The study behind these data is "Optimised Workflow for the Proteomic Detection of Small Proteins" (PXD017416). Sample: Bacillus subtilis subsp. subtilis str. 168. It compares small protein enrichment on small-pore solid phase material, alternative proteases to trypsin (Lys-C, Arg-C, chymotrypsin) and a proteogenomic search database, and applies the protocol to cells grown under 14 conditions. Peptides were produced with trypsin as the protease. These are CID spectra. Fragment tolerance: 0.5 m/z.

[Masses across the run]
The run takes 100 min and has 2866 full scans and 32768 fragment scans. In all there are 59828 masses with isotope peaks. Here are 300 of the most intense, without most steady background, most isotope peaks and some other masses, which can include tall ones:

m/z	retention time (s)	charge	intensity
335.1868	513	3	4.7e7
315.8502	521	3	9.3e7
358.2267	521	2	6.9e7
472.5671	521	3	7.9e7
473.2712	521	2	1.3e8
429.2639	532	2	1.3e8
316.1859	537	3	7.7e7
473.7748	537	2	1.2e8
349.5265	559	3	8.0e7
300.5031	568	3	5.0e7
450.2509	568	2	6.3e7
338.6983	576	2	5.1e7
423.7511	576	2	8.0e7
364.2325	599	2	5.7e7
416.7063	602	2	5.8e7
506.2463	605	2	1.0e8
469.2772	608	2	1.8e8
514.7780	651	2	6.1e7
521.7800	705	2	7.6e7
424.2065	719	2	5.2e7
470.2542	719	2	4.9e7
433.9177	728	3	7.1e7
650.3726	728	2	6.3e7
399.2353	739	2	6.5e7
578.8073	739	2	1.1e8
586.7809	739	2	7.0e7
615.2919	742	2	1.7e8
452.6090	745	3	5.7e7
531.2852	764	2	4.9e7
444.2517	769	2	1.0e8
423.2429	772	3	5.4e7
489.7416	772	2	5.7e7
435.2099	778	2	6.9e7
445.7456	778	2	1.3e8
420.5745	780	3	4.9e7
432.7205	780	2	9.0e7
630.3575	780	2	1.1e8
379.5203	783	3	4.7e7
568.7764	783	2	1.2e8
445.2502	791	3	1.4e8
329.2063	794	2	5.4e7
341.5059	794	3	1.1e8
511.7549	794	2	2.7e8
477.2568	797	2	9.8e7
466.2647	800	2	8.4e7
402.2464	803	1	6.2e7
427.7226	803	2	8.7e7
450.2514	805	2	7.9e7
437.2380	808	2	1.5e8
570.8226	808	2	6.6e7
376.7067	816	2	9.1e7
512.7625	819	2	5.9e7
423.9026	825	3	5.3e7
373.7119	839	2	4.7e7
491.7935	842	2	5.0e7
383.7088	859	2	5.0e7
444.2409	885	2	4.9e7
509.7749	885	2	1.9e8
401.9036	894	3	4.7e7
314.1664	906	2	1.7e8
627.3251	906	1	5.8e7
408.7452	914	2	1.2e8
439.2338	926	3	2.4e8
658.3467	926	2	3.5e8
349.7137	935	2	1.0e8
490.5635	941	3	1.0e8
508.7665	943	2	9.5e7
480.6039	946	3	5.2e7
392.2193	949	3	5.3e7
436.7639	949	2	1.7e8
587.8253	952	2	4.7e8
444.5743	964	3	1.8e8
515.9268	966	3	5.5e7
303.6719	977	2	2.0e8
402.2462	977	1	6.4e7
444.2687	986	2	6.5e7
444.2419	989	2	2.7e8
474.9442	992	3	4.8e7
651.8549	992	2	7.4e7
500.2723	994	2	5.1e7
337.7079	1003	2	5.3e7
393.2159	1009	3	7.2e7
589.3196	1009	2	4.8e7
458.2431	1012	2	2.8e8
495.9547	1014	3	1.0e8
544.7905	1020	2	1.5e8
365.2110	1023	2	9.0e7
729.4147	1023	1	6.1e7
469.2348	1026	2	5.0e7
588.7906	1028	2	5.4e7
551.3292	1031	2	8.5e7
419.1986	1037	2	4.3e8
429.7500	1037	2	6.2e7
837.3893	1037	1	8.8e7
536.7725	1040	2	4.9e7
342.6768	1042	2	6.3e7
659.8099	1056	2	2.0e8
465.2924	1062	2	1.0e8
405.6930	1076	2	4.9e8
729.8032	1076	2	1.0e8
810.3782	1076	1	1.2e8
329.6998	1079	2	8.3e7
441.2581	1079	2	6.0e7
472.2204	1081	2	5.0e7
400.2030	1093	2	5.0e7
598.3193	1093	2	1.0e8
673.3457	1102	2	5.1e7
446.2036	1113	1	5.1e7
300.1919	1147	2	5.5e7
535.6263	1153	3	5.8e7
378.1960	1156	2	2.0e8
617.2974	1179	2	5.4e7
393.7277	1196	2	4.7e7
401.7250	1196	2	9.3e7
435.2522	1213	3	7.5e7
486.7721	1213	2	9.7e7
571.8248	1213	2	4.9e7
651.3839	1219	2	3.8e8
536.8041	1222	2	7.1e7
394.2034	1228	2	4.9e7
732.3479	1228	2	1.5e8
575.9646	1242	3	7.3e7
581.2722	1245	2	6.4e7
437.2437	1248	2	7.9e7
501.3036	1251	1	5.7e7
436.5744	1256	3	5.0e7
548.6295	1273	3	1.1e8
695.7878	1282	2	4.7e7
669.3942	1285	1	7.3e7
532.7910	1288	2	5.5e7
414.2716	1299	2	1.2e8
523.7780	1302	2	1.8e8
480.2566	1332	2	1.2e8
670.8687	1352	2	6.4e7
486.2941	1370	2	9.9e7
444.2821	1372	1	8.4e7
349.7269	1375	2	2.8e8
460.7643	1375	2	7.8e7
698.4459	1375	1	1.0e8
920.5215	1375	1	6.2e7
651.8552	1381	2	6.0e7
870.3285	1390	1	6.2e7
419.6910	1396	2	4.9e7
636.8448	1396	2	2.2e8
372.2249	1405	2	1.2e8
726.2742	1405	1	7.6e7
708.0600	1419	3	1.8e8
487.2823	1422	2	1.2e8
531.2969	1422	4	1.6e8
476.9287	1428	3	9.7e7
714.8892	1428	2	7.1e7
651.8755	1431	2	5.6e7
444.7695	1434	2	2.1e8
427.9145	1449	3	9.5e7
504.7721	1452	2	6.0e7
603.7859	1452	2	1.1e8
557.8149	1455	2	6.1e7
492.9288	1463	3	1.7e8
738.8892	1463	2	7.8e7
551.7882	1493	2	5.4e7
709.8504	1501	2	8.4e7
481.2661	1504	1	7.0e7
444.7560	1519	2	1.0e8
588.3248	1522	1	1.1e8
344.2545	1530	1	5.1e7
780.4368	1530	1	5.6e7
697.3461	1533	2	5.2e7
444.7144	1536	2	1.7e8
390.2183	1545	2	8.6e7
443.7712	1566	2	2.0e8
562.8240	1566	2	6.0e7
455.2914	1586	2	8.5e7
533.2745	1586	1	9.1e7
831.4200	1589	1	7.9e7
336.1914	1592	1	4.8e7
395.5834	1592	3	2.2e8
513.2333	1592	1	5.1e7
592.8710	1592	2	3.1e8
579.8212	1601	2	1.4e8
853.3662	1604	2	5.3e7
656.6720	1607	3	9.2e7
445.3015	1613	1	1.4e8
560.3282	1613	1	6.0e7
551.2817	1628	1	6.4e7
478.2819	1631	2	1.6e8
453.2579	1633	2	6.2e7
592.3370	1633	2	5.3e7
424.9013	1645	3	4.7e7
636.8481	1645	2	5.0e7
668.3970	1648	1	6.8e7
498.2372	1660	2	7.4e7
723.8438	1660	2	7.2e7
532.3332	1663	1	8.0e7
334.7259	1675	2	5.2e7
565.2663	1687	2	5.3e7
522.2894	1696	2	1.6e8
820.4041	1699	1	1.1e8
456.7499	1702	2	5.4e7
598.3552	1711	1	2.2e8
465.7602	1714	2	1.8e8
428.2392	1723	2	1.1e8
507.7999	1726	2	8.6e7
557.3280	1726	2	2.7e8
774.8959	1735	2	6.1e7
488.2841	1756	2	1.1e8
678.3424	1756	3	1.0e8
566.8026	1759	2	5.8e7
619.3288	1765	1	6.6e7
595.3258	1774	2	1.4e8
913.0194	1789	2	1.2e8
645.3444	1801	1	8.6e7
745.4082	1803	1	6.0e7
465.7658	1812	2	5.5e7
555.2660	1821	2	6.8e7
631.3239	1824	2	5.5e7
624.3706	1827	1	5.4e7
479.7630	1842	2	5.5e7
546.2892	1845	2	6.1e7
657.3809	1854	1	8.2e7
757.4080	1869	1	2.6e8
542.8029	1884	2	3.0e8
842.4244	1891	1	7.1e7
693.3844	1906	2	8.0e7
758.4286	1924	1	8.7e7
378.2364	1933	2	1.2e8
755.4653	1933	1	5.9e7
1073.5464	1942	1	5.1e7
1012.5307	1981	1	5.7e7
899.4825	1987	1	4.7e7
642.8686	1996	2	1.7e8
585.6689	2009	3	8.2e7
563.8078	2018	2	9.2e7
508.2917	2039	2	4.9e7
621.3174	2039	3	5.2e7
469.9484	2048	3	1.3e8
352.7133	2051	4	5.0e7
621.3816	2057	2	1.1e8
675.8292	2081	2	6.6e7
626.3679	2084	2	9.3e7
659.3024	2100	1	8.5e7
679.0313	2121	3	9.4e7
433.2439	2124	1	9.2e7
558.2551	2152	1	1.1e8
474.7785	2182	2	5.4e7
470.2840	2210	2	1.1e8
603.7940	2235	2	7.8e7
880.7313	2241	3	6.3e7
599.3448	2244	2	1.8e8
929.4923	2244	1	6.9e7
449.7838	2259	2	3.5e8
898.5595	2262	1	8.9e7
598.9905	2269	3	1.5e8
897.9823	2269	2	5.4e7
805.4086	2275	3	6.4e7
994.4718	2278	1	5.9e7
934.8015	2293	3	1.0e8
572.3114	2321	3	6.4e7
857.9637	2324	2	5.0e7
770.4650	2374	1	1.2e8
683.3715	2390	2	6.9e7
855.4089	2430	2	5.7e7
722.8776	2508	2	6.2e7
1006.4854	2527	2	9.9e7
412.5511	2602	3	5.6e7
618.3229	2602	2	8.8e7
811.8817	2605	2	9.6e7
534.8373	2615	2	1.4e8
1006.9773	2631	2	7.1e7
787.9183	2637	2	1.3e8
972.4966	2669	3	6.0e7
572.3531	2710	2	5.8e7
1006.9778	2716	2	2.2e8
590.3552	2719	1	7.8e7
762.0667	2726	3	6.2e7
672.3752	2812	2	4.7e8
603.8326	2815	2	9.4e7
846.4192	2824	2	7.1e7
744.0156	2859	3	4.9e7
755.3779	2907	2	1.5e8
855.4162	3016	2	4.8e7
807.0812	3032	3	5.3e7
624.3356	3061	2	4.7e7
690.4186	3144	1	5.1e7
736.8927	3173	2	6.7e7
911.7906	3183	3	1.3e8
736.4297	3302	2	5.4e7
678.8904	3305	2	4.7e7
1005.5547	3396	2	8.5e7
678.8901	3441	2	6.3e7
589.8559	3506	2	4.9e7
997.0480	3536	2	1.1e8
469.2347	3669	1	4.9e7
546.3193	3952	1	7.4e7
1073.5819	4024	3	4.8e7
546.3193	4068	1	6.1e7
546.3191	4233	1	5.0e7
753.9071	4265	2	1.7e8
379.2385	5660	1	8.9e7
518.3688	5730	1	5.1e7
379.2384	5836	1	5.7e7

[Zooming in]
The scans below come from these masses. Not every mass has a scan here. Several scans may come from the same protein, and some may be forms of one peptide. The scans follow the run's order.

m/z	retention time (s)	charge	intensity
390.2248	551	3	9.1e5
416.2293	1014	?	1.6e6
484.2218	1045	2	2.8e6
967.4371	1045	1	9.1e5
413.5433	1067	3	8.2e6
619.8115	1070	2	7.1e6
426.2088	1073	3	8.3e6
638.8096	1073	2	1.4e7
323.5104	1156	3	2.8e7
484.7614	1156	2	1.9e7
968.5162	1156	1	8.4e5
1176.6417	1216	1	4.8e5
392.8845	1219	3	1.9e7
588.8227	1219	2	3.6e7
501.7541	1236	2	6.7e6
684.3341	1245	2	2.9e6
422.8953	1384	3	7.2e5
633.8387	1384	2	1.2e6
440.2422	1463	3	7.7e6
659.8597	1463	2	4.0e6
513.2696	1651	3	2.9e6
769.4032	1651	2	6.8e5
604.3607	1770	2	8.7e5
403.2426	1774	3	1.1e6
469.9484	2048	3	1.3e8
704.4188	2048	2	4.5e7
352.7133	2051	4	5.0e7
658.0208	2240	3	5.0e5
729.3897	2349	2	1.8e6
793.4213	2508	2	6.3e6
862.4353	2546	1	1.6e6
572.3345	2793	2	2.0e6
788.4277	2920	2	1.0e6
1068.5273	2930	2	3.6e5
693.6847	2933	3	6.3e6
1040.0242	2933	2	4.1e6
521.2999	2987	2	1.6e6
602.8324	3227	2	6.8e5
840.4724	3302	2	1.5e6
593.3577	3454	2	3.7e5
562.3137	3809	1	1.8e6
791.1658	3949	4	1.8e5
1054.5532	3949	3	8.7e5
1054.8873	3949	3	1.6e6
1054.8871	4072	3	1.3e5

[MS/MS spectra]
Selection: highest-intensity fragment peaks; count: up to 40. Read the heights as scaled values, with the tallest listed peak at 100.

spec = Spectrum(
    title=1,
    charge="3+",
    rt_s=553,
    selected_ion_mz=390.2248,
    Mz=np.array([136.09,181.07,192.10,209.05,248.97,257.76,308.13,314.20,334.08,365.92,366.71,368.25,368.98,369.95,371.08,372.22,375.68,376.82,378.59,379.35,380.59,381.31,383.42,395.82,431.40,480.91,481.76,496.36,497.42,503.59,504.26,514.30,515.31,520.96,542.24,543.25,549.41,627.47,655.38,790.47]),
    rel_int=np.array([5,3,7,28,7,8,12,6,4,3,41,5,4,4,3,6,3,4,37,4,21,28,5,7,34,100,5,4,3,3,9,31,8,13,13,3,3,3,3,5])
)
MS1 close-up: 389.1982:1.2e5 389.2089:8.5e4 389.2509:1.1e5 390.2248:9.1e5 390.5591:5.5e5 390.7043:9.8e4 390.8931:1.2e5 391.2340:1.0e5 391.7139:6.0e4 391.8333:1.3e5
Potential peptides: {"AHVAYIPRGGK": "99%"}
Protein: GTP cyclohydrolase 1 (folE, P19465)
Interpreted peaks: 514.30 y5 | 257.76 y5++ | 627.47 y6 | 314.20 y6++ | 790.47 y7 | 395.82 y7++ | 431.40 y8++ | 480.91 y9++ | 549.41 y10++ | 366.71 y10+++ | 209.05 b2 | 308.13 b3 | 542.24 b5 | 655.38 b6 | 376.82 b7++ | 181.07 a2 | 136.09 imm(Y) | 515.31 y5 13C | 543.25 b5 13C

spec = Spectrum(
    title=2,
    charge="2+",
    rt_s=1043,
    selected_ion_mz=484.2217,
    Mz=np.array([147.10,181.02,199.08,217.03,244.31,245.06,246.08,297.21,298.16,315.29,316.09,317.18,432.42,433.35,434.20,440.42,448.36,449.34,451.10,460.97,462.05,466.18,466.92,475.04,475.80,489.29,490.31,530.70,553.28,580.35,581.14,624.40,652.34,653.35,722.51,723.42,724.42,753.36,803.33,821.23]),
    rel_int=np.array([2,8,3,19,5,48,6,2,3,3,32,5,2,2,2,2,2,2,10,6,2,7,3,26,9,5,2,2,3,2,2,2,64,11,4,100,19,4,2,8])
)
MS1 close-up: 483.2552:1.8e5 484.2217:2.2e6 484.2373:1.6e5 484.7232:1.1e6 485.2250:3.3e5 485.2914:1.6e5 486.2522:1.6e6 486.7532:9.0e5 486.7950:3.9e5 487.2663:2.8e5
Potential peptides: {"DEAYGDAVK": "99%"}
Protein: Phosphoglycerate kinase (pgk, P40924)
Interpreted peaks: 147.10 y1 | 317.18 y3 | 489.29 y5 | 652.34 y6 | 723.42 y7 | 245.06 b2 | 316.09 b3 | 821.23 b8 | 298.16 b3-H2O | 803.33 b8-H2O | 217.03 a2 | 451.10 a4 | 475.04 precursor-H2O++ | 490.31 y5 13C | 653.35 y6 13C | 724.42 y7 13C

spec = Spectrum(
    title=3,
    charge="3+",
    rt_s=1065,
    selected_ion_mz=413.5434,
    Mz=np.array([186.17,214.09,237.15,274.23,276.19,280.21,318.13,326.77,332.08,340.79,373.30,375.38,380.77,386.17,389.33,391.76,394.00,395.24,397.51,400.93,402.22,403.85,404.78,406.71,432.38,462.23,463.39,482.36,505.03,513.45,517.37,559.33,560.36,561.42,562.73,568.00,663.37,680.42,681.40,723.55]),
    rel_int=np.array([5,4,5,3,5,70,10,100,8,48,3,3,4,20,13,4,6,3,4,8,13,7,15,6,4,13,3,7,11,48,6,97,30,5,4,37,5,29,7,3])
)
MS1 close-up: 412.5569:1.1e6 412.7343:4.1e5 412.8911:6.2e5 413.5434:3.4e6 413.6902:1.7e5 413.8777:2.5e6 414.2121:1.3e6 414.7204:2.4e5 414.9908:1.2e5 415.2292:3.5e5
Potential peptides: {"NVRFYPGEEK": "99%"}
Protein: Phosphoglycerate kinase (pgk, P40924)
Interpreted peaks: 276.19 y2 | 462.23 y4 | 559.33 y5 | 280.21 y5++ | 513.45 y8++ | 214.09 b2 | 517.37 b4 | 680.42 b5 | 340.79 b5++ | 389.33 b6++ | 482.36 b8++ | 663.37 b5-NH3 | 186.17 a2 | 332.08 b5-H2O++ or b5-NH3++ | 463.39 y4 13C | 560.36 y5 13C | 681.40 b5 13C

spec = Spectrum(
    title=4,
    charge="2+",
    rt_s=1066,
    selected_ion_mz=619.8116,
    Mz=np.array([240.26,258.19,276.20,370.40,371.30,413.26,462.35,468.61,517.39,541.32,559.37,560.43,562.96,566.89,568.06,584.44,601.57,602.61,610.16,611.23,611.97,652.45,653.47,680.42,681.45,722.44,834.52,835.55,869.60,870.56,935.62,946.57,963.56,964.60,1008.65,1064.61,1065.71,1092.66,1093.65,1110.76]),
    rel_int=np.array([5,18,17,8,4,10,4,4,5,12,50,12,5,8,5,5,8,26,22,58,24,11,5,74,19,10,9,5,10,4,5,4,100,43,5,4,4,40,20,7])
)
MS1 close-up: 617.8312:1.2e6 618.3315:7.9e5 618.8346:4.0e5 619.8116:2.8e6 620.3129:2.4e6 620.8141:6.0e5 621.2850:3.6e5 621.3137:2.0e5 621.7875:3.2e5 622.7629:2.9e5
Same neutral mass as scan 3, at another charge and at about the same time. The peaks in common include that scan's b4, b5, y2, y4 and y5.
Potential peptides: {"NVRFYPGEEK": "99%"}
Protein: Phosphoglycerate kinase (pgk, P40924)
Interpreted peaks: 276.20 y2 | 462.35 y4 | 559.37 y5 | 722.44 y6 | 869.60 y7 | 562.96 y9++ | 370.40 b3 | 517.39 b4 | 680.42 b5 | 834.52 b7 | 963.56 b8 | 1092.66 b9 | 258.19 y2-H2O | 541.32 y5-H2O | 1008.65 y8-NH3 | 946.57 b8-NH3 | 652.45 a5 | 935.62 a8 | 1064.61 a9 | 611.23 precursor-H2O++ | 560.43 y5 13C | 681.45 b5 13C | 835.55 b7 13C | 870.56 y7 13C | 964.60 b8 13C | 1093.65 b9 13C

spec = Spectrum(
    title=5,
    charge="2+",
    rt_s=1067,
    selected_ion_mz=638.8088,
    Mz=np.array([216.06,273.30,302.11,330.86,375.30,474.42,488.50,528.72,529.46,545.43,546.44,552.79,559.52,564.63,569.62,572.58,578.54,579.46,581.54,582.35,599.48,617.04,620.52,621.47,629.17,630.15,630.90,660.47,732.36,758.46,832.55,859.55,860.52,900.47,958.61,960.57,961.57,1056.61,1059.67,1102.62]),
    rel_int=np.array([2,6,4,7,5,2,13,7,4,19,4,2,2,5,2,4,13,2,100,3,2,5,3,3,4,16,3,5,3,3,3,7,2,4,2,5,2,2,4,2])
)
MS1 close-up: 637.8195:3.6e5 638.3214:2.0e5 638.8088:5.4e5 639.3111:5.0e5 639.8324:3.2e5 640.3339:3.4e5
Potential peptides: {"DGEVTDDTRIR": "99%"}
Protein: Phosphoglycerate kinase (pgk, P40924)
Interpreted peaks: 545.43 y4 | 660.47 y5 | 330.86 y5++ | 488.50 y8++ | 581.54 y10++ | 302.11 b3 | 732.36 b7 | 1102.62 b10 | 758.46 y6-NH3 | 859.55 y7-NH3 | 958.61 y8-NH3 | 630.15 precursor-H2O++ | 546.44 y4 13C | 860.52 y7-NH3 13C

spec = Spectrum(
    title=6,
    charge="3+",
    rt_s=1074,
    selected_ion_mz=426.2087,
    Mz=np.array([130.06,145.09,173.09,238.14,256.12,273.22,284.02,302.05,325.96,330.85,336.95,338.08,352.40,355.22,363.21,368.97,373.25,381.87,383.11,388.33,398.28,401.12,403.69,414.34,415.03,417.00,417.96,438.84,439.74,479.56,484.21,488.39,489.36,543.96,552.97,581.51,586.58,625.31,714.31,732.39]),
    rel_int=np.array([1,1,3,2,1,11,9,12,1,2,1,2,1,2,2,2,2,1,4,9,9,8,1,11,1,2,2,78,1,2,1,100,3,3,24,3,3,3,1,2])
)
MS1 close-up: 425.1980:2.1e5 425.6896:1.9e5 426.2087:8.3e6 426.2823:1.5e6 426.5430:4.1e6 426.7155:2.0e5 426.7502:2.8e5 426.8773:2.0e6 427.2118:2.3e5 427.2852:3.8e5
The same neutral mass as scan 5, in a different charge state and at about the same time. Recurring here: scan 5's b3, y8++ and y10++.
Potential peptides: {"DGEVTDDTRIR": "99%"}
Protein: Phosphoglycerate kinase (pgk, P40924)
Interpreted peaks: 273.22 y4++ | 388.33 y6++ | 438.84 y7++ | 488.39 y8++ | 552.97 y9++ | 581.51 y10++ | 173.09 b2 | 302.05 b3 | 401.12 b4 | 543.96 y9-H2O++ | 284.02 b3-H2O | 383.11 b4-H2O

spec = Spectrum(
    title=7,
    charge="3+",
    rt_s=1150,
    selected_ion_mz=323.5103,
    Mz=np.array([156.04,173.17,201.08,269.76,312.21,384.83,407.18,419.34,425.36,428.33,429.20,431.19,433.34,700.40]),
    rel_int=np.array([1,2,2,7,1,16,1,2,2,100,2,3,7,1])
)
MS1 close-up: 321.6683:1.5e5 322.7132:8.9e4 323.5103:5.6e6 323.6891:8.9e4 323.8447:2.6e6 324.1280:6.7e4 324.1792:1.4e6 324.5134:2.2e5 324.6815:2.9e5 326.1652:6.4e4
Potential peptides: {"ISDDIIRH": "99%"}
Protein: Small ribosomal subunit protein bS6 (rpsF, P21468)
Interpreted peaks: 156.04 y1 | 312.21 y2 | 425.36 y3 | 269.76 y4++ | 384.83 y6++ | 428.33 y7++ | 201.08 b2 | 431.19 b4 | 419.34 y7-H2O++ | 173.17 a2

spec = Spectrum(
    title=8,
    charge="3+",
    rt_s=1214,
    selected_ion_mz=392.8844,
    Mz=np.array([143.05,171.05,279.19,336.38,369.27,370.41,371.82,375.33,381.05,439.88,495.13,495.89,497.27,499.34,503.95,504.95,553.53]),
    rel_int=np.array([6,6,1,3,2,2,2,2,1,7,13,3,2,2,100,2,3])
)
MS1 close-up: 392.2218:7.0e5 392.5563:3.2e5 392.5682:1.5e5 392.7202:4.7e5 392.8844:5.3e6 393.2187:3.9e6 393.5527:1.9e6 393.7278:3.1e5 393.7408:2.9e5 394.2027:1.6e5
Potential peptides: {"AVQEFDRLAK": "85%"}
Protein: Small ribosomal subunit protein bS6 (rpsF, P21468)
Interpreted peaks: 375.33 y6++ | 439.88 y7++ | 503.95 y8++ | 553.53 y9++ | 369.27 y9+++ | 171.05 b2 | 143.05 a2 | 495.13 y8-H2O++ or y8-NH3++

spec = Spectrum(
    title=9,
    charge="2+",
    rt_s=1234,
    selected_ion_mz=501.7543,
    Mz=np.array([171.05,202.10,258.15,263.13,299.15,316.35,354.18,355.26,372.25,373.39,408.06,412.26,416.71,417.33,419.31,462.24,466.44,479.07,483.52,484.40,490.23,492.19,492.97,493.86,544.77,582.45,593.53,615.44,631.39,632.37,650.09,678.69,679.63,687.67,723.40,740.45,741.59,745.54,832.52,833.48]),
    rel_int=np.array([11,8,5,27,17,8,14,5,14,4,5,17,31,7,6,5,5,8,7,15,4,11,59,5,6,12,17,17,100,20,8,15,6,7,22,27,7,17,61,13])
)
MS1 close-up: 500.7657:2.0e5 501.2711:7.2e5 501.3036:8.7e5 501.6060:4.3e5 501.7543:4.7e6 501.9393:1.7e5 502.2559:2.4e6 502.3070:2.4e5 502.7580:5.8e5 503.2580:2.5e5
Potential peptides: {"AVSNPDRPF": "99%"}
Protein: Phosphoglycerate kinase (pgk, P40924)
Interpreted peaks: 263.13 y2 | 419.31 y3 | 631.39 y5 | 316.35 y5++ | 745.54 y6 | 832.52 y7 | 416.71 y7++ | 466.44 y8++ | 171.05 b2 | 258.15 b3 | 372.25 b4 | 740.45 b7 | 354.18 b4-H2O | 723.40 b7-NH3 | 492.97 precursor-H2O++ | 632.37 y5 13C | 741.59 b7 13C | 833.48 y7 13C

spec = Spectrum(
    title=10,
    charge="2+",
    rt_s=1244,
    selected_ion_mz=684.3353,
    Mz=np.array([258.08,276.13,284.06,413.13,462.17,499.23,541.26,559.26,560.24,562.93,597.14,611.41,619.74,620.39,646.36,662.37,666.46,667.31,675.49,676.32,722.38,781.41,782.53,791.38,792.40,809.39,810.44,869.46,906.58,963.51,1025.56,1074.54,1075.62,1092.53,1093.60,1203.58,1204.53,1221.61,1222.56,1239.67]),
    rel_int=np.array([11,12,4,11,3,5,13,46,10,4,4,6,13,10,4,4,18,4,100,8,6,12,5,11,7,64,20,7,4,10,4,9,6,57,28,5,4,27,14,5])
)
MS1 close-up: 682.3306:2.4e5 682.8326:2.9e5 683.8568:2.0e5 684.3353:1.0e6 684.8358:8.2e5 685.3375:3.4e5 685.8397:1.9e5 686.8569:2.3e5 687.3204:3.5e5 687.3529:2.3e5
Relative to scan 4, the neutral mass is about 129.05 Da heavier. Recurring here: that scan's y2, y4, y5, y6, y7 and y9++. Moved by the same mass: that scan's b3 to 499.23 (b4 here), b4 to 646.36 (b5 here), b5 to 809.39 (b6 here), b7 to 963.51 (b8 here), b8 to 1092.53 (b9 here).
Potential peptides: {"ENVRFYPGEEK": "99%"}
Protein: Phosphoglycerate kinase (pgk, P40924)
Interpreted peaks: 276.13 y2 | 462.17 y4 | 559.26 y5 | 722.38 y6 | 869.46 y7 | 1025.56 y8 | 562.93 y9++ | 619.74 y10++ | 499.23 b4 | 646.36 b5 | 809.39 b6 | 906.58 b7 | 963.51 b8 | 1092.53 b9 | 1221.61 b10 | 258.08 y2-H2O | 541.26 y5-H2O | 791.38 b6-H2O | 1074.54 b9-H2O | 1203.58 b10-H2O | 781.41 a6 | 675.49 precursor-H2O++ | 560.24 y5 13C | 810.44 b6 13C | 1093.60 b9 13C | 1222.56 b10 13C

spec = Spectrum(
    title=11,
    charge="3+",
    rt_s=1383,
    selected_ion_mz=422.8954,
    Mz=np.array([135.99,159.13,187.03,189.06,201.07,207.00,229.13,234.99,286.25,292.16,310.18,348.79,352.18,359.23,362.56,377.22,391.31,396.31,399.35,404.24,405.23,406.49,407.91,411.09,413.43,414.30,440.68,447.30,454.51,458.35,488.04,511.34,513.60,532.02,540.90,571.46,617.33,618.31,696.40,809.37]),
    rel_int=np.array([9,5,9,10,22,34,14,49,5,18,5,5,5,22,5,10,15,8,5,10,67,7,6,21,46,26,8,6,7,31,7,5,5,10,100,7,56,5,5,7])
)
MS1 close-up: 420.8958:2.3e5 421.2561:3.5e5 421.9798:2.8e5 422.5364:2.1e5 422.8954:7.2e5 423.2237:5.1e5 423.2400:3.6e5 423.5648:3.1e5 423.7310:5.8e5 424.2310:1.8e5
Potential peptides: {"GENHEELVLVK": "99%"}
Protein: GTP cyclohydrolase 1 (folE, P19465)
Interpreted peaks: 359.23 y3 | 458.35 y4 | 571.46 y5 | 286.25 y5++ | 540.90 y9++ | 404.24 y10+++ | 187.03 b2 | 696.40 b6 | 348.79 b6++ | 809.37 b7 | 405.23 b7++ | 511.34 b9++ | 229.13 y2-NH3 | 532.02 y9-H2O++ | 396.31 b7-H2O++ | 159.13 a2

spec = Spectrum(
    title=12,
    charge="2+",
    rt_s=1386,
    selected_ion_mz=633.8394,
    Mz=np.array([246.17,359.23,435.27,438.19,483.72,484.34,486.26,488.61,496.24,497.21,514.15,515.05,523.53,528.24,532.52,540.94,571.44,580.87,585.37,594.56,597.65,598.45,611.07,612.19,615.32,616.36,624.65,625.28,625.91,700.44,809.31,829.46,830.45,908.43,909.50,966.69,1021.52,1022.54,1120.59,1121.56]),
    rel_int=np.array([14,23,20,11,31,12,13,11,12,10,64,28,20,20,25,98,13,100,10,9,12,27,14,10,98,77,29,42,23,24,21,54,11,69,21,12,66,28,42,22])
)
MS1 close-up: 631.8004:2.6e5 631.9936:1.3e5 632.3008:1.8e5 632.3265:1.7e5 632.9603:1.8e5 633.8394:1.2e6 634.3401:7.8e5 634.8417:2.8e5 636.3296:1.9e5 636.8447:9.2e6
Same neutral mass as scan 11, at another charge and at about the same time. The peaks in common include that scan's b7, y3, y5 and y9++.
Potential peptides: {"GENHEELVLVK": "99%"}
Protein: GTP cyclohydrolase 1 (folE, P19465)
Interpreted peaks: 246.17 y2 | 359.23 y3 | 571.44 y5 | 700.44 y6 | 829.46 y7 | 483.72 y8++ | 540.94 y9++ | 438.19 b4 | 809.31 b7 | 908.43 b8 | 1021.52 b9 | 1120.59 b10 | 625.28 precursor-H2O++ | 830.45 y7 13C | 909.50 b8 13C | 1022.54 b9 13C | 1121.56 b10 13C

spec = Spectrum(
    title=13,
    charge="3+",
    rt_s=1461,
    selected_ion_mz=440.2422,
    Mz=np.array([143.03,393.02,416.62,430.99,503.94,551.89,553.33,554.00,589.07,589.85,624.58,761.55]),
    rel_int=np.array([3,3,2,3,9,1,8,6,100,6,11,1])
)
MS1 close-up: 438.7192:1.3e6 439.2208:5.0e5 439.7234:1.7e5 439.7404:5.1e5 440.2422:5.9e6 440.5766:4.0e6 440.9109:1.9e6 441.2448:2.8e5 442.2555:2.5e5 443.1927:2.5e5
Potential peptides: {"AAAVQEFDRLAK": "90%"}
Protein: Small ribosomal subunit protein bS6 (rpsF, P21468)
Interpreted peaks: 503.94 y8++ | 553.33 y9++ | 589.07 y10++ | 393.02 y10+++ | 624.58 y11++ | 143.03 b2 | 430.99 y7-H2O++

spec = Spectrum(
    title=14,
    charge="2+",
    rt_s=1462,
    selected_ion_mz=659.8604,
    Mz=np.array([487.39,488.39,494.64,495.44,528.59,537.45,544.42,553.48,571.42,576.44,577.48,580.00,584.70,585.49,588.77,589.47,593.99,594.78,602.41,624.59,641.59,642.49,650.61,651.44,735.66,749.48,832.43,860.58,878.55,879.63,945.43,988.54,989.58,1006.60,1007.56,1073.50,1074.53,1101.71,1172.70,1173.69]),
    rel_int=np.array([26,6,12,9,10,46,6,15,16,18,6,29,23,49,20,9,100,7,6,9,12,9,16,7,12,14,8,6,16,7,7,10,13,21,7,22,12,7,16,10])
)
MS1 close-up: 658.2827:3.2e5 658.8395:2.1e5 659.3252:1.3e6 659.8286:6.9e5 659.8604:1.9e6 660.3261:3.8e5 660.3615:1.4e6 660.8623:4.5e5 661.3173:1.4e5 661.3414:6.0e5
Potential peptides: {"AAAVQEFDRLAK": "99%"}
Protein: Small ribosomal subunit protein bS6 (rpsF, P21468)
Interpreted peaks: 487.39 y4 | 602.41 y5 | 749.48 y6 | 878.55 y7 | 1006.60 y8 | 553.48 y9++ | 624.59 y11++ | 832.43 b8 | 988.54 b9 | 1101.71 b10 | 1172.70 b11 | 585.49 y5-NH3 | 860.58 y7-H2O | 989.58 y8-NH3 | 544.42 y9-H2O++ | 580.00 y10-H2O++ | 488.39 y4 13C | 879.63 y7 13C | 1007.56 y8 13C | 1173.69 b11 13C

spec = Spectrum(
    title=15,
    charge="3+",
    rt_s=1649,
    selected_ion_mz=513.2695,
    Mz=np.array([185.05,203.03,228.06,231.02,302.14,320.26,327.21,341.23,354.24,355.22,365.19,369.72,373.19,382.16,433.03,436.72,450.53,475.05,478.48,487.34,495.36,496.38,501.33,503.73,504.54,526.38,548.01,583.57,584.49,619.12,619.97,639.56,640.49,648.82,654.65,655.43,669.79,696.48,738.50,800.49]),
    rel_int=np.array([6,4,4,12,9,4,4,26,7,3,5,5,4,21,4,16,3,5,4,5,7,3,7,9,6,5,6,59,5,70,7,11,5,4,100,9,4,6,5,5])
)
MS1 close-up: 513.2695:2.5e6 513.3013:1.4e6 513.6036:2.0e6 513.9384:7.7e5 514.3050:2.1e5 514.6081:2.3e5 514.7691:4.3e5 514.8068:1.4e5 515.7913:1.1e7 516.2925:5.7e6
Potential peptides: {"DDAAARAEVLEHIK": "99%"}
Protein: GTP cyclohydrolase 1 (folE, P19465)
Interpreted peaks: 526.38 y4 | 639.56 y5 | 320.26 y5++ | 738.50 y6 | 548.01 y9++ | 583.57 y10++ | 619.12 y11++ | 654.65 y12++ | 436.72 y12+++ | 231.02 b2 | 302.14 b3 | 373.19 b4 | 800.49 b8 | 696.48 b13++ | 203.03 a2 | 640.49 y5 13C

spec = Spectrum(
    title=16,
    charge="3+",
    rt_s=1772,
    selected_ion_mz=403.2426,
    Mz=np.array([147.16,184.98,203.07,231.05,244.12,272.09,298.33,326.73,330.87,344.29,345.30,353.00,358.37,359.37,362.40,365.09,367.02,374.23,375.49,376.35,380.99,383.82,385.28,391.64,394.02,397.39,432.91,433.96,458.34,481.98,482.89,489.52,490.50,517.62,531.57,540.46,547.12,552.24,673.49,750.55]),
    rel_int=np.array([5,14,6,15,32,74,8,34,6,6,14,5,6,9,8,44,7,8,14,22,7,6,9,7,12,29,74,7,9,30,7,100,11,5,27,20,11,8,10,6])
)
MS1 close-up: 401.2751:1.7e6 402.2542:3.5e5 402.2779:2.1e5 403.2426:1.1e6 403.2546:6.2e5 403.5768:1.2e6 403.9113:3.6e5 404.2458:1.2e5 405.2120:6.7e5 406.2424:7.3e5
Potential peptides: {"DDIIRHIVVK": "99%"}
Protein: Small ribosomal subunit protein bS6 (rpsF, P21468)
Interpreted peaks: 147.16 y1 | 345.30 y3 | 458.34 y4 | 432.91 y7++ | 489.52 y8++ | 326.73 y8+++ | 547.12 y9++ | 365.09 y9+++ | 231.05 b2 | 344.29 b3 | 750.55 b6 | 481.98 b8++ | 531.57 b9++ | 203.07 a2 | 397.39 precursor-H2O+++

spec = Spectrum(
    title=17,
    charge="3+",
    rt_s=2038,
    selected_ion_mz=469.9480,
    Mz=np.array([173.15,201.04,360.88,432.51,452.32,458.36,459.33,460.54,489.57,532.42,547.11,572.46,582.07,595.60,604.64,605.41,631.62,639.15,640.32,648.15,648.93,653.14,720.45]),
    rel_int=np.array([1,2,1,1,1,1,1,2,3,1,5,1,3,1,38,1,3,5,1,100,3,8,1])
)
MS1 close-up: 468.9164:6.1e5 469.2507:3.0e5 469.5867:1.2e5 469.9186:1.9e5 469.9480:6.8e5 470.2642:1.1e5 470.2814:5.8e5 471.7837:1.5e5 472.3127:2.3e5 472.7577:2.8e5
Compared with scan 16, the neutral mass is about 200.12 Da heavier. Recurring here: scan 16's y8++ and y9++. Shifted by that mass, divided by the ion's charge: scan 16's b8++ to 582.07 (b10++ here), b9++ to 631.62 (b11++ here).
Potential peptides: {"ISDDIIRHIVVK": "99%"}
Protein: Small ribosomal subunit protein bS6 (rpsF, P21468)
Interpreted peaks: 489.57 y8++ | 547.11 y9++ | 604.64 y10++ | 648.15 y11++ | 582.07 b10++ | 631.62 b11++

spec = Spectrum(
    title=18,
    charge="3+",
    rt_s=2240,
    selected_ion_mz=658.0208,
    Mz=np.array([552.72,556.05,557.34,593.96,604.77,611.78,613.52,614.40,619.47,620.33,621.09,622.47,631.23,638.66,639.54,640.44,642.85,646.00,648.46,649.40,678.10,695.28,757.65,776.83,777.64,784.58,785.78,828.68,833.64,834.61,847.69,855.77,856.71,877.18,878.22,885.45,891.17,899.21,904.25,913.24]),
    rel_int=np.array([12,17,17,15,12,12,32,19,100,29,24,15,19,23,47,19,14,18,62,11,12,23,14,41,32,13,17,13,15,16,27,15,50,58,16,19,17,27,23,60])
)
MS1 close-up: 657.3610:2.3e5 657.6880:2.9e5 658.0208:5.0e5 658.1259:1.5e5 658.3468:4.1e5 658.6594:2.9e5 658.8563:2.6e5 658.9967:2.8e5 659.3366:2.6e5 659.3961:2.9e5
Potential peptides: {"DGEVTDDTRIRAALPTIK with an M+1 precursor": "35%"}
Protein: Phosphoglycerate kinase (pgk, P40924), if the peptide is right
Interpreted peaks: 678.10 y12++ | 619.47 y17+++ | 757.65 b14++ | 856.71 b16++ | 913.24 b17++

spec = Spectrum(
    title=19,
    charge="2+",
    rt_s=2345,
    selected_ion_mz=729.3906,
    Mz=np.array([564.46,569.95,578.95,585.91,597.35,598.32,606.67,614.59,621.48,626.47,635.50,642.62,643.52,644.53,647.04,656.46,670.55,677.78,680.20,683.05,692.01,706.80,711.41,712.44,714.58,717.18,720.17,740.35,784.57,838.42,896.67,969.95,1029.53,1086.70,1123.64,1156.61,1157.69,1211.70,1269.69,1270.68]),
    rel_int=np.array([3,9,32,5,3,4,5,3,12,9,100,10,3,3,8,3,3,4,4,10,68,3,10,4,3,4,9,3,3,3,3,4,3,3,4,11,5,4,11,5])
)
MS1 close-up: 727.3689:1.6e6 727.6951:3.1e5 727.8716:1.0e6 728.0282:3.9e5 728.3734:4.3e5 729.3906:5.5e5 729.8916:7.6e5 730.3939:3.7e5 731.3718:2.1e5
Potential peptides: {"AVSNPDRPFTAIIG": "99%"}
Protein: Phosphoglycerate kinase (pgk, P40924)
Interpreted peaks: 621.48 y6 | 1086.70 y10 | 740.35 b7 | 1156.61 b11 | 578.95 b11++ | 1269.69 b12 | 692.01 b13++ | 569.95 b11-H2O++ | 626.47 b12-H2O++ | 683.05 b13-H2O++ | 635.50 b12++ or y12-H2O++ | 720.17 precursor-H2O++ | 1157.69 b11 13C

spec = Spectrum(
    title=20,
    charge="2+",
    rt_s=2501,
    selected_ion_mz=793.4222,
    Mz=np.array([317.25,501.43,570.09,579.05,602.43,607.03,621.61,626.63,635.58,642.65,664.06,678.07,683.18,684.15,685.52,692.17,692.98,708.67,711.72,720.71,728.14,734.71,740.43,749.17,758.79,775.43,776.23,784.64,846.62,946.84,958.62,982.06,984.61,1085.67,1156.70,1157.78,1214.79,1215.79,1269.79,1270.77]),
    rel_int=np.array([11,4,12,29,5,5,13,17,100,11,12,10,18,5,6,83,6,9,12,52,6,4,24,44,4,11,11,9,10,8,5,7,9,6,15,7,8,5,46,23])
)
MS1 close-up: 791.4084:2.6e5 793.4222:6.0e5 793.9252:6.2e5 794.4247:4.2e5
Compared with scan 19, the neutral mass is about 128.06 Da heavier. The peaks in common include scan 19's b7, b11, b11++, b12 and b13++. Shifted by that mass: that scan's y10 to 1214.79 (y12 here).
Potential peptides: {"AVSNPDRPFTAIIGGA": "99%"}
Protein: Phosphoglycerate kinase (pgk, P40924)
Interpreted peaks: 317.25 y4 | 501.43 y6 | 602.43 y7 | 846.62 y9 | 1214.79 y12 | 708.67 y14++ | 740.43 b7 | 984.61 b9 | 1085.67 b10 | 1156.70 b11 | 579.05 b11++ | 1269.79 b12 | 635.58 b12++ | 692.17 b13++ | 720.71 b14++ | 749.17 b15++ or y15-H2O++ | 784.64 precursor-H2O++ | 1157.78 b11 13C | 1215.79 y12 13C | 1270.77 b12 13C

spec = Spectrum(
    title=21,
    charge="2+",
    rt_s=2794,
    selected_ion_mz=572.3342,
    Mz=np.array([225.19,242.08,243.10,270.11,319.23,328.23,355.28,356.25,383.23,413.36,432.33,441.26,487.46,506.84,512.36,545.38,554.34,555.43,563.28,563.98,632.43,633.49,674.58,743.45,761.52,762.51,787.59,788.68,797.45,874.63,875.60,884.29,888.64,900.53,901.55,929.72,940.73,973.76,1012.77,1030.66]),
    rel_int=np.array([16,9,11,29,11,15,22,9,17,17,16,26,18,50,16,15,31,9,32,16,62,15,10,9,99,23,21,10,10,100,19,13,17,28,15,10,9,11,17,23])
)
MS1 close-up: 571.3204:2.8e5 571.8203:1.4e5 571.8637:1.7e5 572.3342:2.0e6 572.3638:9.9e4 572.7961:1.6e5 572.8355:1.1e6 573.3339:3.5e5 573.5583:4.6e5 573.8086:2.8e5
Potential peptides: {"IGVIESLLD[Carbamidomethyl]K": "55%", "IGVIESLLDK[Carbamidomethyl]": "20%"}
Positional isomers that this scan does not fully resolve.
Protein: Phosphoglycerate kinase (pgk, P40924), if the peptide is right
Interpreted peaks (first sequence): 319.23 y2 | 432.33 y3 | 545.38 y4 | 632.43 y5 | 761.52 y6 | 874.63 y7 | 973.76 y8 | 487.46 y8++ | 1030.66 y9 | 270.11 b3 | 383.23 b4 | 512.36 b5 | 743.45 y6-H2O | 506.84 y9-H2O++ | 355.28 a4 | 563.28 precursor-H2O++ | 633.49 y5 13C | 762.51 y6 13C | 875.60 y7 13C

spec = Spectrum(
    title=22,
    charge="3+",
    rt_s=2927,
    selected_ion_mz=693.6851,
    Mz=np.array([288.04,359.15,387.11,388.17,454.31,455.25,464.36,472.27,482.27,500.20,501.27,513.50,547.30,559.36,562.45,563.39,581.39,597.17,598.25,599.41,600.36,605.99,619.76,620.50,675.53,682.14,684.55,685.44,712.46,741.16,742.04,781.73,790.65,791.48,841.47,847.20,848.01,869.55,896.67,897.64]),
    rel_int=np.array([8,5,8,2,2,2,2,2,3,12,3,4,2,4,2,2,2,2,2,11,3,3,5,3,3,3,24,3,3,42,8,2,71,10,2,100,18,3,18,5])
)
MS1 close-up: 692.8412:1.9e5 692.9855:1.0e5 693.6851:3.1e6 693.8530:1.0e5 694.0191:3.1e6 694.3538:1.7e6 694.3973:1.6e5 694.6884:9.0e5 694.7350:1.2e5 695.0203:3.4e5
Potential peptides: {"DGDVLVLENVRFYPGEEK": "99%"}
Protein: Phosphoglycerate kinase (pgk, P40924)
Interpreted peaks: 559.36 y5 | 869.55 y7 | 513.50 y8++ | 684.55 y11++ | 741.16 y12++ | 790.65 y13++ | 847.20 y14++ | 896.67 y15++ | 288.04 b3 | 387.11 b4 | 500.20 b5 | 599.41 b6 | 712.46 b7 | 841.47 b8 | 605.99 b11++ | 482.27 b5-H2O | 472.27 a5 | 388.17 b4 13C | 501.27 b5 13C | 600.36 b6 13C

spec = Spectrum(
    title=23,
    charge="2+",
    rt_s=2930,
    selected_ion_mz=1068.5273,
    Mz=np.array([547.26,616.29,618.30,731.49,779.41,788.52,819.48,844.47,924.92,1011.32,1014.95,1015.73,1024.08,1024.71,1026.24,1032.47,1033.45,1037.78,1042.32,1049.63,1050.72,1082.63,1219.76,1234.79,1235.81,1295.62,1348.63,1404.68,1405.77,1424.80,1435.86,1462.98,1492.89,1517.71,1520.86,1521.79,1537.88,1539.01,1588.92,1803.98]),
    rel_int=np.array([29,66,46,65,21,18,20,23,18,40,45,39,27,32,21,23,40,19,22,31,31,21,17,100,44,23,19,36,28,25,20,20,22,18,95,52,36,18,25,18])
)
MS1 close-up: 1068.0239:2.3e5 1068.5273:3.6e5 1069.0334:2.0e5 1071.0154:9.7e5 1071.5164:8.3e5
Potential peptides: {"DGDVLVLENVRFYPGEE[Carbamidomethyl]K": "30%", "DGDVLVLENVRFYPGE[Carbamidomethyl]EK": "5%"}
Positional isomers that this scan does not fully resolve.
Protein: Phosphoglycerate kinase (pgk, P40924), if the peptide is right
Interpreted peaks (first sequence): 616.29 y5 | 779.41 y6 | 1082.63 y8 | 1295.62 y10 | 1424.80 y11 | 1537.88 y12 | 924.92 y15++ | 1011.32 y17++ | 1520.86 b13 | 1803.98 b16 | 1037.78 b10-NH3 | 1492.89 a13 | 1521.79 b13 13C | 1539.01 y12 13C

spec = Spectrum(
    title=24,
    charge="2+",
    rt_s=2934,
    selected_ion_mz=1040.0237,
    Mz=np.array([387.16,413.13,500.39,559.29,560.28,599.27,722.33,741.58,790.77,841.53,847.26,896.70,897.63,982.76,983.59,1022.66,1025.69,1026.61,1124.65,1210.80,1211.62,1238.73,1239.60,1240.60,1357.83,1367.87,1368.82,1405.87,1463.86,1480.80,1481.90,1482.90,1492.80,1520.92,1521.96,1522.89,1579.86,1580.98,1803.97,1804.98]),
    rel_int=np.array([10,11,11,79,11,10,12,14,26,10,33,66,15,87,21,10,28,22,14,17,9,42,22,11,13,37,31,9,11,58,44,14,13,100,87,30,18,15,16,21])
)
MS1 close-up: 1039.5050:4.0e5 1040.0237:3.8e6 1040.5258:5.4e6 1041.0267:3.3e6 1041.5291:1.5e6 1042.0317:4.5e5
The same neutral mass as scan 22, at another charge and at about the same time. Shared peaks include that scan's b4, b5, b6, b8, y5, y13++, y14++ and y15++.
Potential peptides: {"DGDVLVLENVRFYPGEEK": "99%"}
Protein: Phosphoglycerate kinase (pgk, P40924)
Interpreted peaks: 559.29 y5 | 722.33 y6 | 1025.69 y8 | 1124.65 y9 | 1238.73 y10 | 1367.87 y11 | 1480.80 y12 | 1579.86 y13 | 790.77 y13++ | 847.26 y14++ | 896.70 y15++ | 982.76 y17++ | 387.16 b4 | 500.39 b5 | 599.27 b6 | 841.53 b8 | 1210.80 b11 | 1357.83 b12 | 1520.92 b13 | 1803.97 b16 | 1463.86 y12-NH3 | 1492.80 a13 | 560.28 y5 13C | 1026.61 y8 13C | 1211.62 b11 13C | 1239.60 y10 13C | 1368.82 y11 13C | 1481.90 y12 13C | 1521.96 b13 13C | 1580.98 y13 13C | 1804.98 b16 13C

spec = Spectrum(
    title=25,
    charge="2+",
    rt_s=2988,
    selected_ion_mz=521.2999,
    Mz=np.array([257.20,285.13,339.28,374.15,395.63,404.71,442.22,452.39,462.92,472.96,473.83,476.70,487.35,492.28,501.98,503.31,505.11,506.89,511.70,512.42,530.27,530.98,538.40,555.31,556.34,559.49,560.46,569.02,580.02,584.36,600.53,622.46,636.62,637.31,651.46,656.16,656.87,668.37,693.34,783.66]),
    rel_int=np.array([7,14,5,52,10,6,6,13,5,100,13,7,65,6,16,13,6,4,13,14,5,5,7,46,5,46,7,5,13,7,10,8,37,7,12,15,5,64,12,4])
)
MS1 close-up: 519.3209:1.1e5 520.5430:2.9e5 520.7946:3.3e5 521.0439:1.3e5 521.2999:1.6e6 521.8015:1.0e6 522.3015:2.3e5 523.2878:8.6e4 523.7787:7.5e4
Potential peptides: {"VDNLIIGGGLA": "55%"}
Protein: Phosphoglycerate kinase (pgk, P40924), if the peptide is right
Interpreted peaks: 374.15 y5 | 487.35 y6 | 600.53 y7 | 442.22 b4 | 555.31 b5 | 668.37 b6 | 538.40 b5-NH3 | 651.46 b6-NH3 | 512.42 precursor-H2O++ | 556.34 b5 13C

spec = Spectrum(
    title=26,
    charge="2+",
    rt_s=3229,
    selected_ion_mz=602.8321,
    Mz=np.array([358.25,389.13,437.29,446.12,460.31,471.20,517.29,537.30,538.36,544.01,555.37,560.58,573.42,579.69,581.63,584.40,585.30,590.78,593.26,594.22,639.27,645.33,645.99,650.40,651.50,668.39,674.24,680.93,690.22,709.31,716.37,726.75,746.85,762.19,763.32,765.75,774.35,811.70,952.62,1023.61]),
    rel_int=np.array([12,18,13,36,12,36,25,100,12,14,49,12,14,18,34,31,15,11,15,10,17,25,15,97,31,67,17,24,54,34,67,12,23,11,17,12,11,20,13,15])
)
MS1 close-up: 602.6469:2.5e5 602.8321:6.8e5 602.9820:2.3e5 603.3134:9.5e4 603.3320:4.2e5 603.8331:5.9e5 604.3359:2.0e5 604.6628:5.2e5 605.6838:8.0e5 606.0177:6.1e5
Potential peptides: {"VDNLIIGGGLAY": "90%"}
Protein: Phosphoglycerate kinase (pgk, P40924)
Interpreted peaks: 537.30 y6 | 650.40 y7 | 763.32 y8 | 555.37 b5 | 668.39 b6 | 952.62 b10 | 1023.61 b11 | 651.50 y7 13C

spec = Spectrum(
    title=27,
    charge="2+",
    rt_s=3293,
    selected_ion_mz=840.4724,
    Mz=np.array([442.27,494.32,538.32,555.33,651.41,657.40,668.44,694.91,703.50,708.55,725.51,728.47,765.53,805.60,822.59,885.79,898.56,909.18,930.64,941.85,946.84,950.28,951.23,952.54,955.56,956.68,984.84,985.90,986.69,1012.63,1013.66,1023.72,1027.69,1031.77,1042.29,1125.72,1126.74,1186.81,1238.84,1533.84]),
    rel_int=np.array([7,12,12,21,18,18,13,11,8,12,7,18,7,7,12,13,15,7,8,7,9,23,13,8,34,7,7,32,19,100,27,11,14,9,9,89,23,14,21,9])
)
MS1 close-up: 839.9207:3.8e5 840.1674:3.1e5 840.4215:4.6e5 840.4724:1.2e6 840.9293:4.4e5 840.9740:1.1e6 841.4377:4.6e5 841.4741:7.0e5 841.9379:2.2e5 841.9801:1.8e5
Relative to scan 26, this peptide measures about 475.28 Da heavier. The peaks in common include scan 26's b5, b6, b10 and b11. Shifted by that mass: scan 26's y6 to 1012.63 (y10 here), y7 to 1125.72 (y11 here), y8 to 1238.84 (y12 here).
Potential peptides: {"VDNLIIGGGLAYTFVK": "99%"}
Protein: Phosphoglycerate kinase (pgk, P40924)
Interpreted peaks: 494.32 y4 | 657.40 y5 | 728.47 y6 | 898.56 y8 | 955.56 y9 | 1012.63 y10 | 1125.72 y11 | 1238.84 y12 | 442.27 b4 | 555.33 b5 | 668.44 b6 | 725.51 b7 | 952.54 b10 | 1023.72 b11 | 1186.81 b12 | 1533.84 b15 | 538.32 b5-NH3 | 651.41 b6-NH3 | 708.55 b7-NH3 | 765.53 b8-NH3 | 822.59 b9-NH3 | 956.68 y9 13C | 1013.66 y10 13C | 1126.74 y11 13C

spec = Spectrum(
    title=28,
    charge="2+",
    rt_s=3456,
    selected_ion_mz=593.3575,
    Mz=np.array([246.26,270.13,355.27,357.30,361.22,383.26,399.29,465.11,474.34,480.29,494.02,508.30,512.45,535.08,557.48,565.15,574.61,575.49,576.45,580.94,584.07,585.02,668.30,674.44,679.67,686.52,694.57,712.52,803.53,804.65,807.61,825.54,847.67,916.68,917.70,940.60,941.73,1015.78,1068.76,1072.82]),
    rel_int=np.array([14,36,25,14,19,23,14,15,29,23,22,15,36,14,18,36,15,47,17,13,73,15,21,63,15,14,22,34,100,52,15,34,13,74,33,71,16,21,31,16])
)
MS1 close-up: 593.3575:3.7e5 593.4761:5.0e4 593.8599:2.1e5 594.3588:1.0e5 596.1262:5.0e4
Potential peptides: {"IGVIESLLDKV": "99%"}
Protein: Phosphoglycerate kinase (pgk, P40924)
Interpreted peaks: 246.26 y2 | 361.22 y3 | 474.34 y4 | 674.44 y6 | 803.53 y7 | 916.68 y8 | 1015.78 y9 | 508.30 y9++ | 1072.82 y10 | 270.13 b3 | 383.26 b4 | 512.45 b5 | 712.52 b7 | 825.54 b8 | 940.60 b9 | 1068.76 b10 | 535.08 b10++ | 807.61 b8-H2O | 355.27 a4 | 584.07 precursor-H2O++ | 804.65 y7 13C | 917.70 y8 13C | 941.73 b9 13C

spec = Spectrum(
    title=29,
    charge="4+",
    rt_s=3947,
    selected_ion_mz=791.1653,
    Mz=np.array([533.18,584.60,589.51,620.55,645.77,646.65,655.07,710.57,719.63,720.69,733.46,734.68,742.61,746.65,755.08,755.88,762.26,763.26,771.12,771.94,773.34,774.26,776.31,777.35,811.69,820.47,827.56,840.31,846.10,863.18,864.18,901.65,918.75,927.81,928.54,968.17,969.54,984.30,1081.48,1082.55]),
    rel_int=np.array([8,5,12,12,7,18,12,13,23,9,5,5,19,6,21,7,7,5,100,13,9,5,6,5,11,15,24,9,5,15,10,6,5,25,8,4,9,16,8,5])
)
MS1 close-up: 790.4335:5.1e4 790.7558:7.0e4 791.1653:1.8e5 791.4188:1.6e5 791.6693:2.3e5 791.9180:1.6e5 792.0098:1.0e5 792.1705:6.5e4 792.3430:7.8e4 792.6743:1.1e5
Potential peptides: {"EQIEQAVRQILEAIGEDPNREGLLDTPK": "90%"}
Protein: GTP cyclohydrolase 1 (folE, P19465)
Interpreted peaks: 620.55 y11++ | 742.61 y13++ | 771.12 y14++ | 827.56 y15++ | 863.18 y16++ | 927.81 y17++ | 984.30 y18++ | 655.07 b11++ | 719.63 b12++ | 755.08 b13++ | 811.69 b14++ | 840.31 b15++

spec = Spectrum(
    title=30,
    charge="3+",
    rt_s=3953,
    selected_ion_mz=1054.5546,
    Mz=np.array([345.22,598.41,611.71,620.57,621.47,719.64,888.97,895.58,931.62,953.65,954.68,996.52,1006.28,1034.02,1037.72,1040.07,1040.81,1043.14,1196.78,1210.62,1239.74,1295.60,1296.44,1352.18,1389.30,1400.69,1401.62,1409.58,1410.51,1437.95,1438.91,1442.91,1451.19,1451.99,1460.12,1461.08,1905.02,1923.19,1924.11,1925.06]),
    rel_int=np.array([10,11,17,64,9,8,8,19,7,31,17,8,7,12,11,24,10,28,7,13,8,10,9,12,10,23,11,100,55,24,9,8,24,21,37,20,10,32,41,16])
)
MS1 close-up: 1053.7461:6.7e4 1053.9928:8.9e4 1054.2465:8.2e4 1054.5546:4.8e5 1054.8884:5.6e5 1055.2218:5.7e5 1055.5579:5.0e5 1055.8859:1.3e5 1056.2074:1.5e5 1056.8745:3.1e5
Potential peptides: {"EQIEQAVRQILEAIGEDPNREGLLDTPK": "90%"}
Protein: GTP cyclohydrolase 1 (folE, P19465)
Interpreted peaks: 345.22 y3 | 1239.74 y11 | 620.57 y11++ | 1040.81 y19++ | 931.62 y25+++ | 598.41 b10++ | 1437.95 b12 | 719.64 b12++ | 1923.19 b17 | 1295.60 b23++ | 1352.18 b24++ | 1409.58 b25++ | 1460.12 b26++ | 895.58 b16-H2O++ | 1905.02 b17-H2O | 1438.91 b12 13C | 1924.11 b17 13C

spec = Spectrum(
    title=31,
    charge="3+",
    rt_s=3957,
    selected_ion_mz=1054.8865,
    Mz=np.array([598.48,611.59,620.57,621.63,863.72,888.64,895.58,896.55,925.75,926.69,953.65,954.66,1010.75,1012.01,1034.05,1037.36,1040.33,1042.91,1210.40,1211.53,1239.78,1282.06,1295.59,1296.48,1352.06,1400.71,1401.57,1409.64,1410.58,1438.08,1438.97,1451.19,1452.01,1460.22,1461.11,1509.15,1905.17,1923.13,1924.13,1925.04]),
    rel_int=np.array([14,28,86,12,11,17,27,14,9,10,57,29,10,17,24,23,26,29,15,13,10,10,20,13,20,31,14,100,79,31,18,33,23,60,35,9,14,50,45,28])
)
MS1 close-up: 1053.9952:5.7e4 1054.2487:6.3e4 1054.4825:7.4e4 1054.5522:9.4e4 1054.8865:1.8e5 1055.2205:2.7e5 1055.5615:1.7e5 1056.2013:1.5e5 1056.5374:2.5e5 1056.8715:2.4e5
Potential peptides: {"EQIEQAVRQILEAIGEDPNREGLLDTPK with an M+1 precursor": "25%", "EQ[Deamidated]IEQAVRQILEAIGEDPNREGLLDTPK": "15%", "EQIEQAVRQ[Deamidated]ILEAIGEDPNREGLLDTPK": "15%", "EQIEQ[Deamidated]AVRQILEAIGEDPNREGLLDTPK": "15%"}
Protein: GTP cyclohydrolase 1 (folE, P19465), if the peptide is right
Interpreted peaks (first sequence): 1239.78 y11 | 620.57 y11++ | 888.64 y24+++ | 1012.01 y27+++ | 598.48 b10++ | 1438.08 b12 | 1923.13 b17 | 1210.40 b21++ | 1295.59 b23++ | 1352.06 b24++ | 1409.64 b25++ | 1460.22 b26++ | 1905.17 b17-H2O | 926.69 a8 | 1010.75 b18++ or y9-H2O | 1400.71 b25-H2O++ or b25-NH3++ | 1438.97 b12 13C | 1924.13 b17 13C

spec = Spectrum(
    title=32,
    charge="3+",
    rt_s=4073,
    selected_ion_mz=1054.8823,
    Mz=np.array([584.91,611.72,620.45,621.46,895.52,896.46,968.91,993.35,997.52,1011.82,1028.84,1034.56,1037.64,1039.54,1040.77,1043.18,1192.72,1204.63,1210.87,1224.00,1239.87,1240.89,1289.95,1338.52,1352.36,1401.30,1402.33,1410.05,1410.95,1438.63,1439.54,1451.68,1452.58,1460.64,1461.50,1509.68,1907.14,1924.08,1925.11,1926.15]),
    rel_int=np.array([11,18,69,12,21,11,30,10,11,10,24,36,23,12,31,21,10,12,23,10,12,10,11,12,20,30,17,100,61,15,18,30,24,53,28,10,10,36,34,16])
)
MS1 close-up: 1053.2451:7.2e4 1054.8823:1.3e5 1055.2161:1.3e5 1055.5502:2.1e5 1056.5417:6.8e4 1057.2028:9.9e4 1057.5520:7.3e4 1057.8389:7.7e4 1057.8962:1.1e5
Compared with scan 30, this peptide measures about 0.98 Da heavier. Recurring here: that scan's b24++, b25++, y11, y11++ and y19++.
Potential peptides: {"EQ[Deamidated]IEQAVRQILEAIGEDPNREGLLDTPK": "60%", "EQIEQAVRQ[Deamidated]ILEAIGEDPNREGLLDTPK": "10%", "EQIEQ[Deamidated]AVRQILEAIGEDPNREGLLDTPK": "10%"}
Positional isomers that this scan does not fully resolve.
Protein: GTP cyclohydrolase 1 (folE, P19465)
Interpreted peaks (first sequence): 1028.84 y9 | 1239.87 y11 | 620.45 y11++ | 1040.77 y19++ | 968.91 y26+++ | 1438.63 b12 | 1509.68 b13 | 1924.08 b17 | 1210.87 b21++ | 1352.36 b24++ | 1410.05 b25++ | 1460.64 b26++ | 1451.68 b26-H2O++ or b26-NH3++ | 1240.89 y11 13C | 1925.11 b17 13C

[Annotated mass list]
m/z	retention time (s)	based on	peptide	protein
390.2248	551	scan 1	AHVAYIPRGGK	folE
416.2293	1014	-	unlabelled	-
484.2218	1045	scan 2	DEAYGDAVK	pgk
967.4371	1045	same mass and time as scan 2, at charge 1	DEAYGDAVK	pgk
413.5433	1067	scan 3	NVRFYPGEEK	pgk
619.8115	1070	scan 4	NVRFYPGEEK	pgk
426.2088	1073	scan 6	DGEVTDDTRIR	pgk
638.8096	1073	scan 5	DGEVTDDTRIR	pgk
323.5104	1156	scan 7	ISDDIIRH	rpsF
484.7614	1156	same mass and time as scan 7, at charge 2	ISDDIIRH	rpsF
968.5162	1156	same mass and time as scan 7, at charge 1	ISDDIIRH	rpsF
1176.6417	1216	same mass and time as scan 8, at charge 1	AVQEFDRLAK	rpsF
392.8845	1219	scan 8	AVQEFDRLAK	rpsF
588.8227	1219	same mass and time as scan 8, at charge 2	AVQEFDRLAK	rpsF
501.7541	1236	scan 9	AVSNPDRPF	pgk
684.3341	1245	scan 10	ENVRFYPGEEK	pgk
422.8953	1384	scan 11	GENHEELVLVK	folE
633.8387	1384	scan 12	GENHEELVLVK	folE
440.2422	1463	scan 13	AAAVQEFDRLAK	rpsF
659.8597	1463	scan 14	AAAVQEFDRLAK	rpsF
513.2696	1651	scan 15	DDAAARAEVLEHIK	folE
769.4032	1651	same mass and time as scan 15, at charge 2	DDAAARAEVLEHIK	folE
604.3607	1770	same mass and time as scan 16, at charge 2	DDIIRHIVVK	rpsF
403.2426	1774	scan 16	DDIIRHIVVK	rpsF
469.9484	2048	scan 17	ISDDIIRHIVVK	rpsF
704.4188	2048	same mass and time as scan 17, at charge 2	ISDDIIRHIVVK	rpsF
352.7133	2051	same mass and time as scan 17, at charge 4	ISDDIIRHIVVK	rpsF
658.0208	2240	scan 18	DGEVTDDTRIRAALPTIK with an M+1 precursor (only a guess)	pgk, if the peptide is right
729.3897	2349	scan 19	AVSNPDRPFTAIIG	pgk
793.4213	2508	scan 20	AVSNPDRPFTAIIGGA	pgk
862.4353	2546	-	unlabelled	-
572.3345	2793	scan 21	IGVIESLLD[Carbamidomethyl]K (uncertain)	pgk, if the peptide is right
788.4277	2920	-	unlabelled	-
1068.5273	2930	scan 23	DGDVLVLENVRFYPGEE[Carbamidomethyl]K (only a guess)	pgk, if the peptide is right
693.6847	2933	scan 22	DGDVLVLENVRFYPGEEK	pgk
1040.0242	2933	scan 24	DGDVLVLENVRFYPGEEK	pgk
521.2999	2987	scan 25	VDNLIIGGGLA (uncertain)	pgk, if the peptide is right
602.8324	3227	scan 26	VDNLIIGGGLAY	pgk
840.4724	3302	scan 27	VDNLIIGGGLAYTFVK	pgk
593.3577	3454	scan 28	IGVIESLLDKV	pgk
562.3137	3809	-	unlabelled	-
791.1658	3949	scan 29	EQIEQAVRQILEAIGEDPNREGLLDTPK	folE
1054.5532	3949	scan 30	EQIEQAVRQILEAIGEDPNREGLLDTPK	folE
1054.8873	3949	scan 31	EQIEQAVRQILEAIGEDPNREGLLDTPK with an M+1 precursor (only a guess)	folE, if the peptide is right
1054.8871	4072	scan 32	EQ[Deamidated]IEQAVRQILEAIGEDPNREGLLDTPK (site uncertain)	folE

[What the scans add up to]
- Scans 1, 11, 12, 15, 29, 30 and 32: 4 peptides of GTP cyclohydrolase 1 (folE, P19465). These scans cover residues 7-34, 60-70, 89-99 and 174-187 of its 190 residues. Scan 31 may belong here too.
- Scans 2, 3, 4, 5, 6, 9, 10, 19, 20, 22, 24, 26, 27 and 28: 11 peptides of Phosphoglycerate kinase (pgk, P40924). These scans cover residues 28-38, 92-100, 108-125, 181-196 and 202-227 of its 394 residues. Scans 18, 21, 23 and 25 may belong here too.
- Scans 7, 8, 13, 14, 16 and 17: 5 peptides of Small ribosomal subunit protein bS6 (rpsF, P21468). These scans cover residues 69-92 of its 95 residues.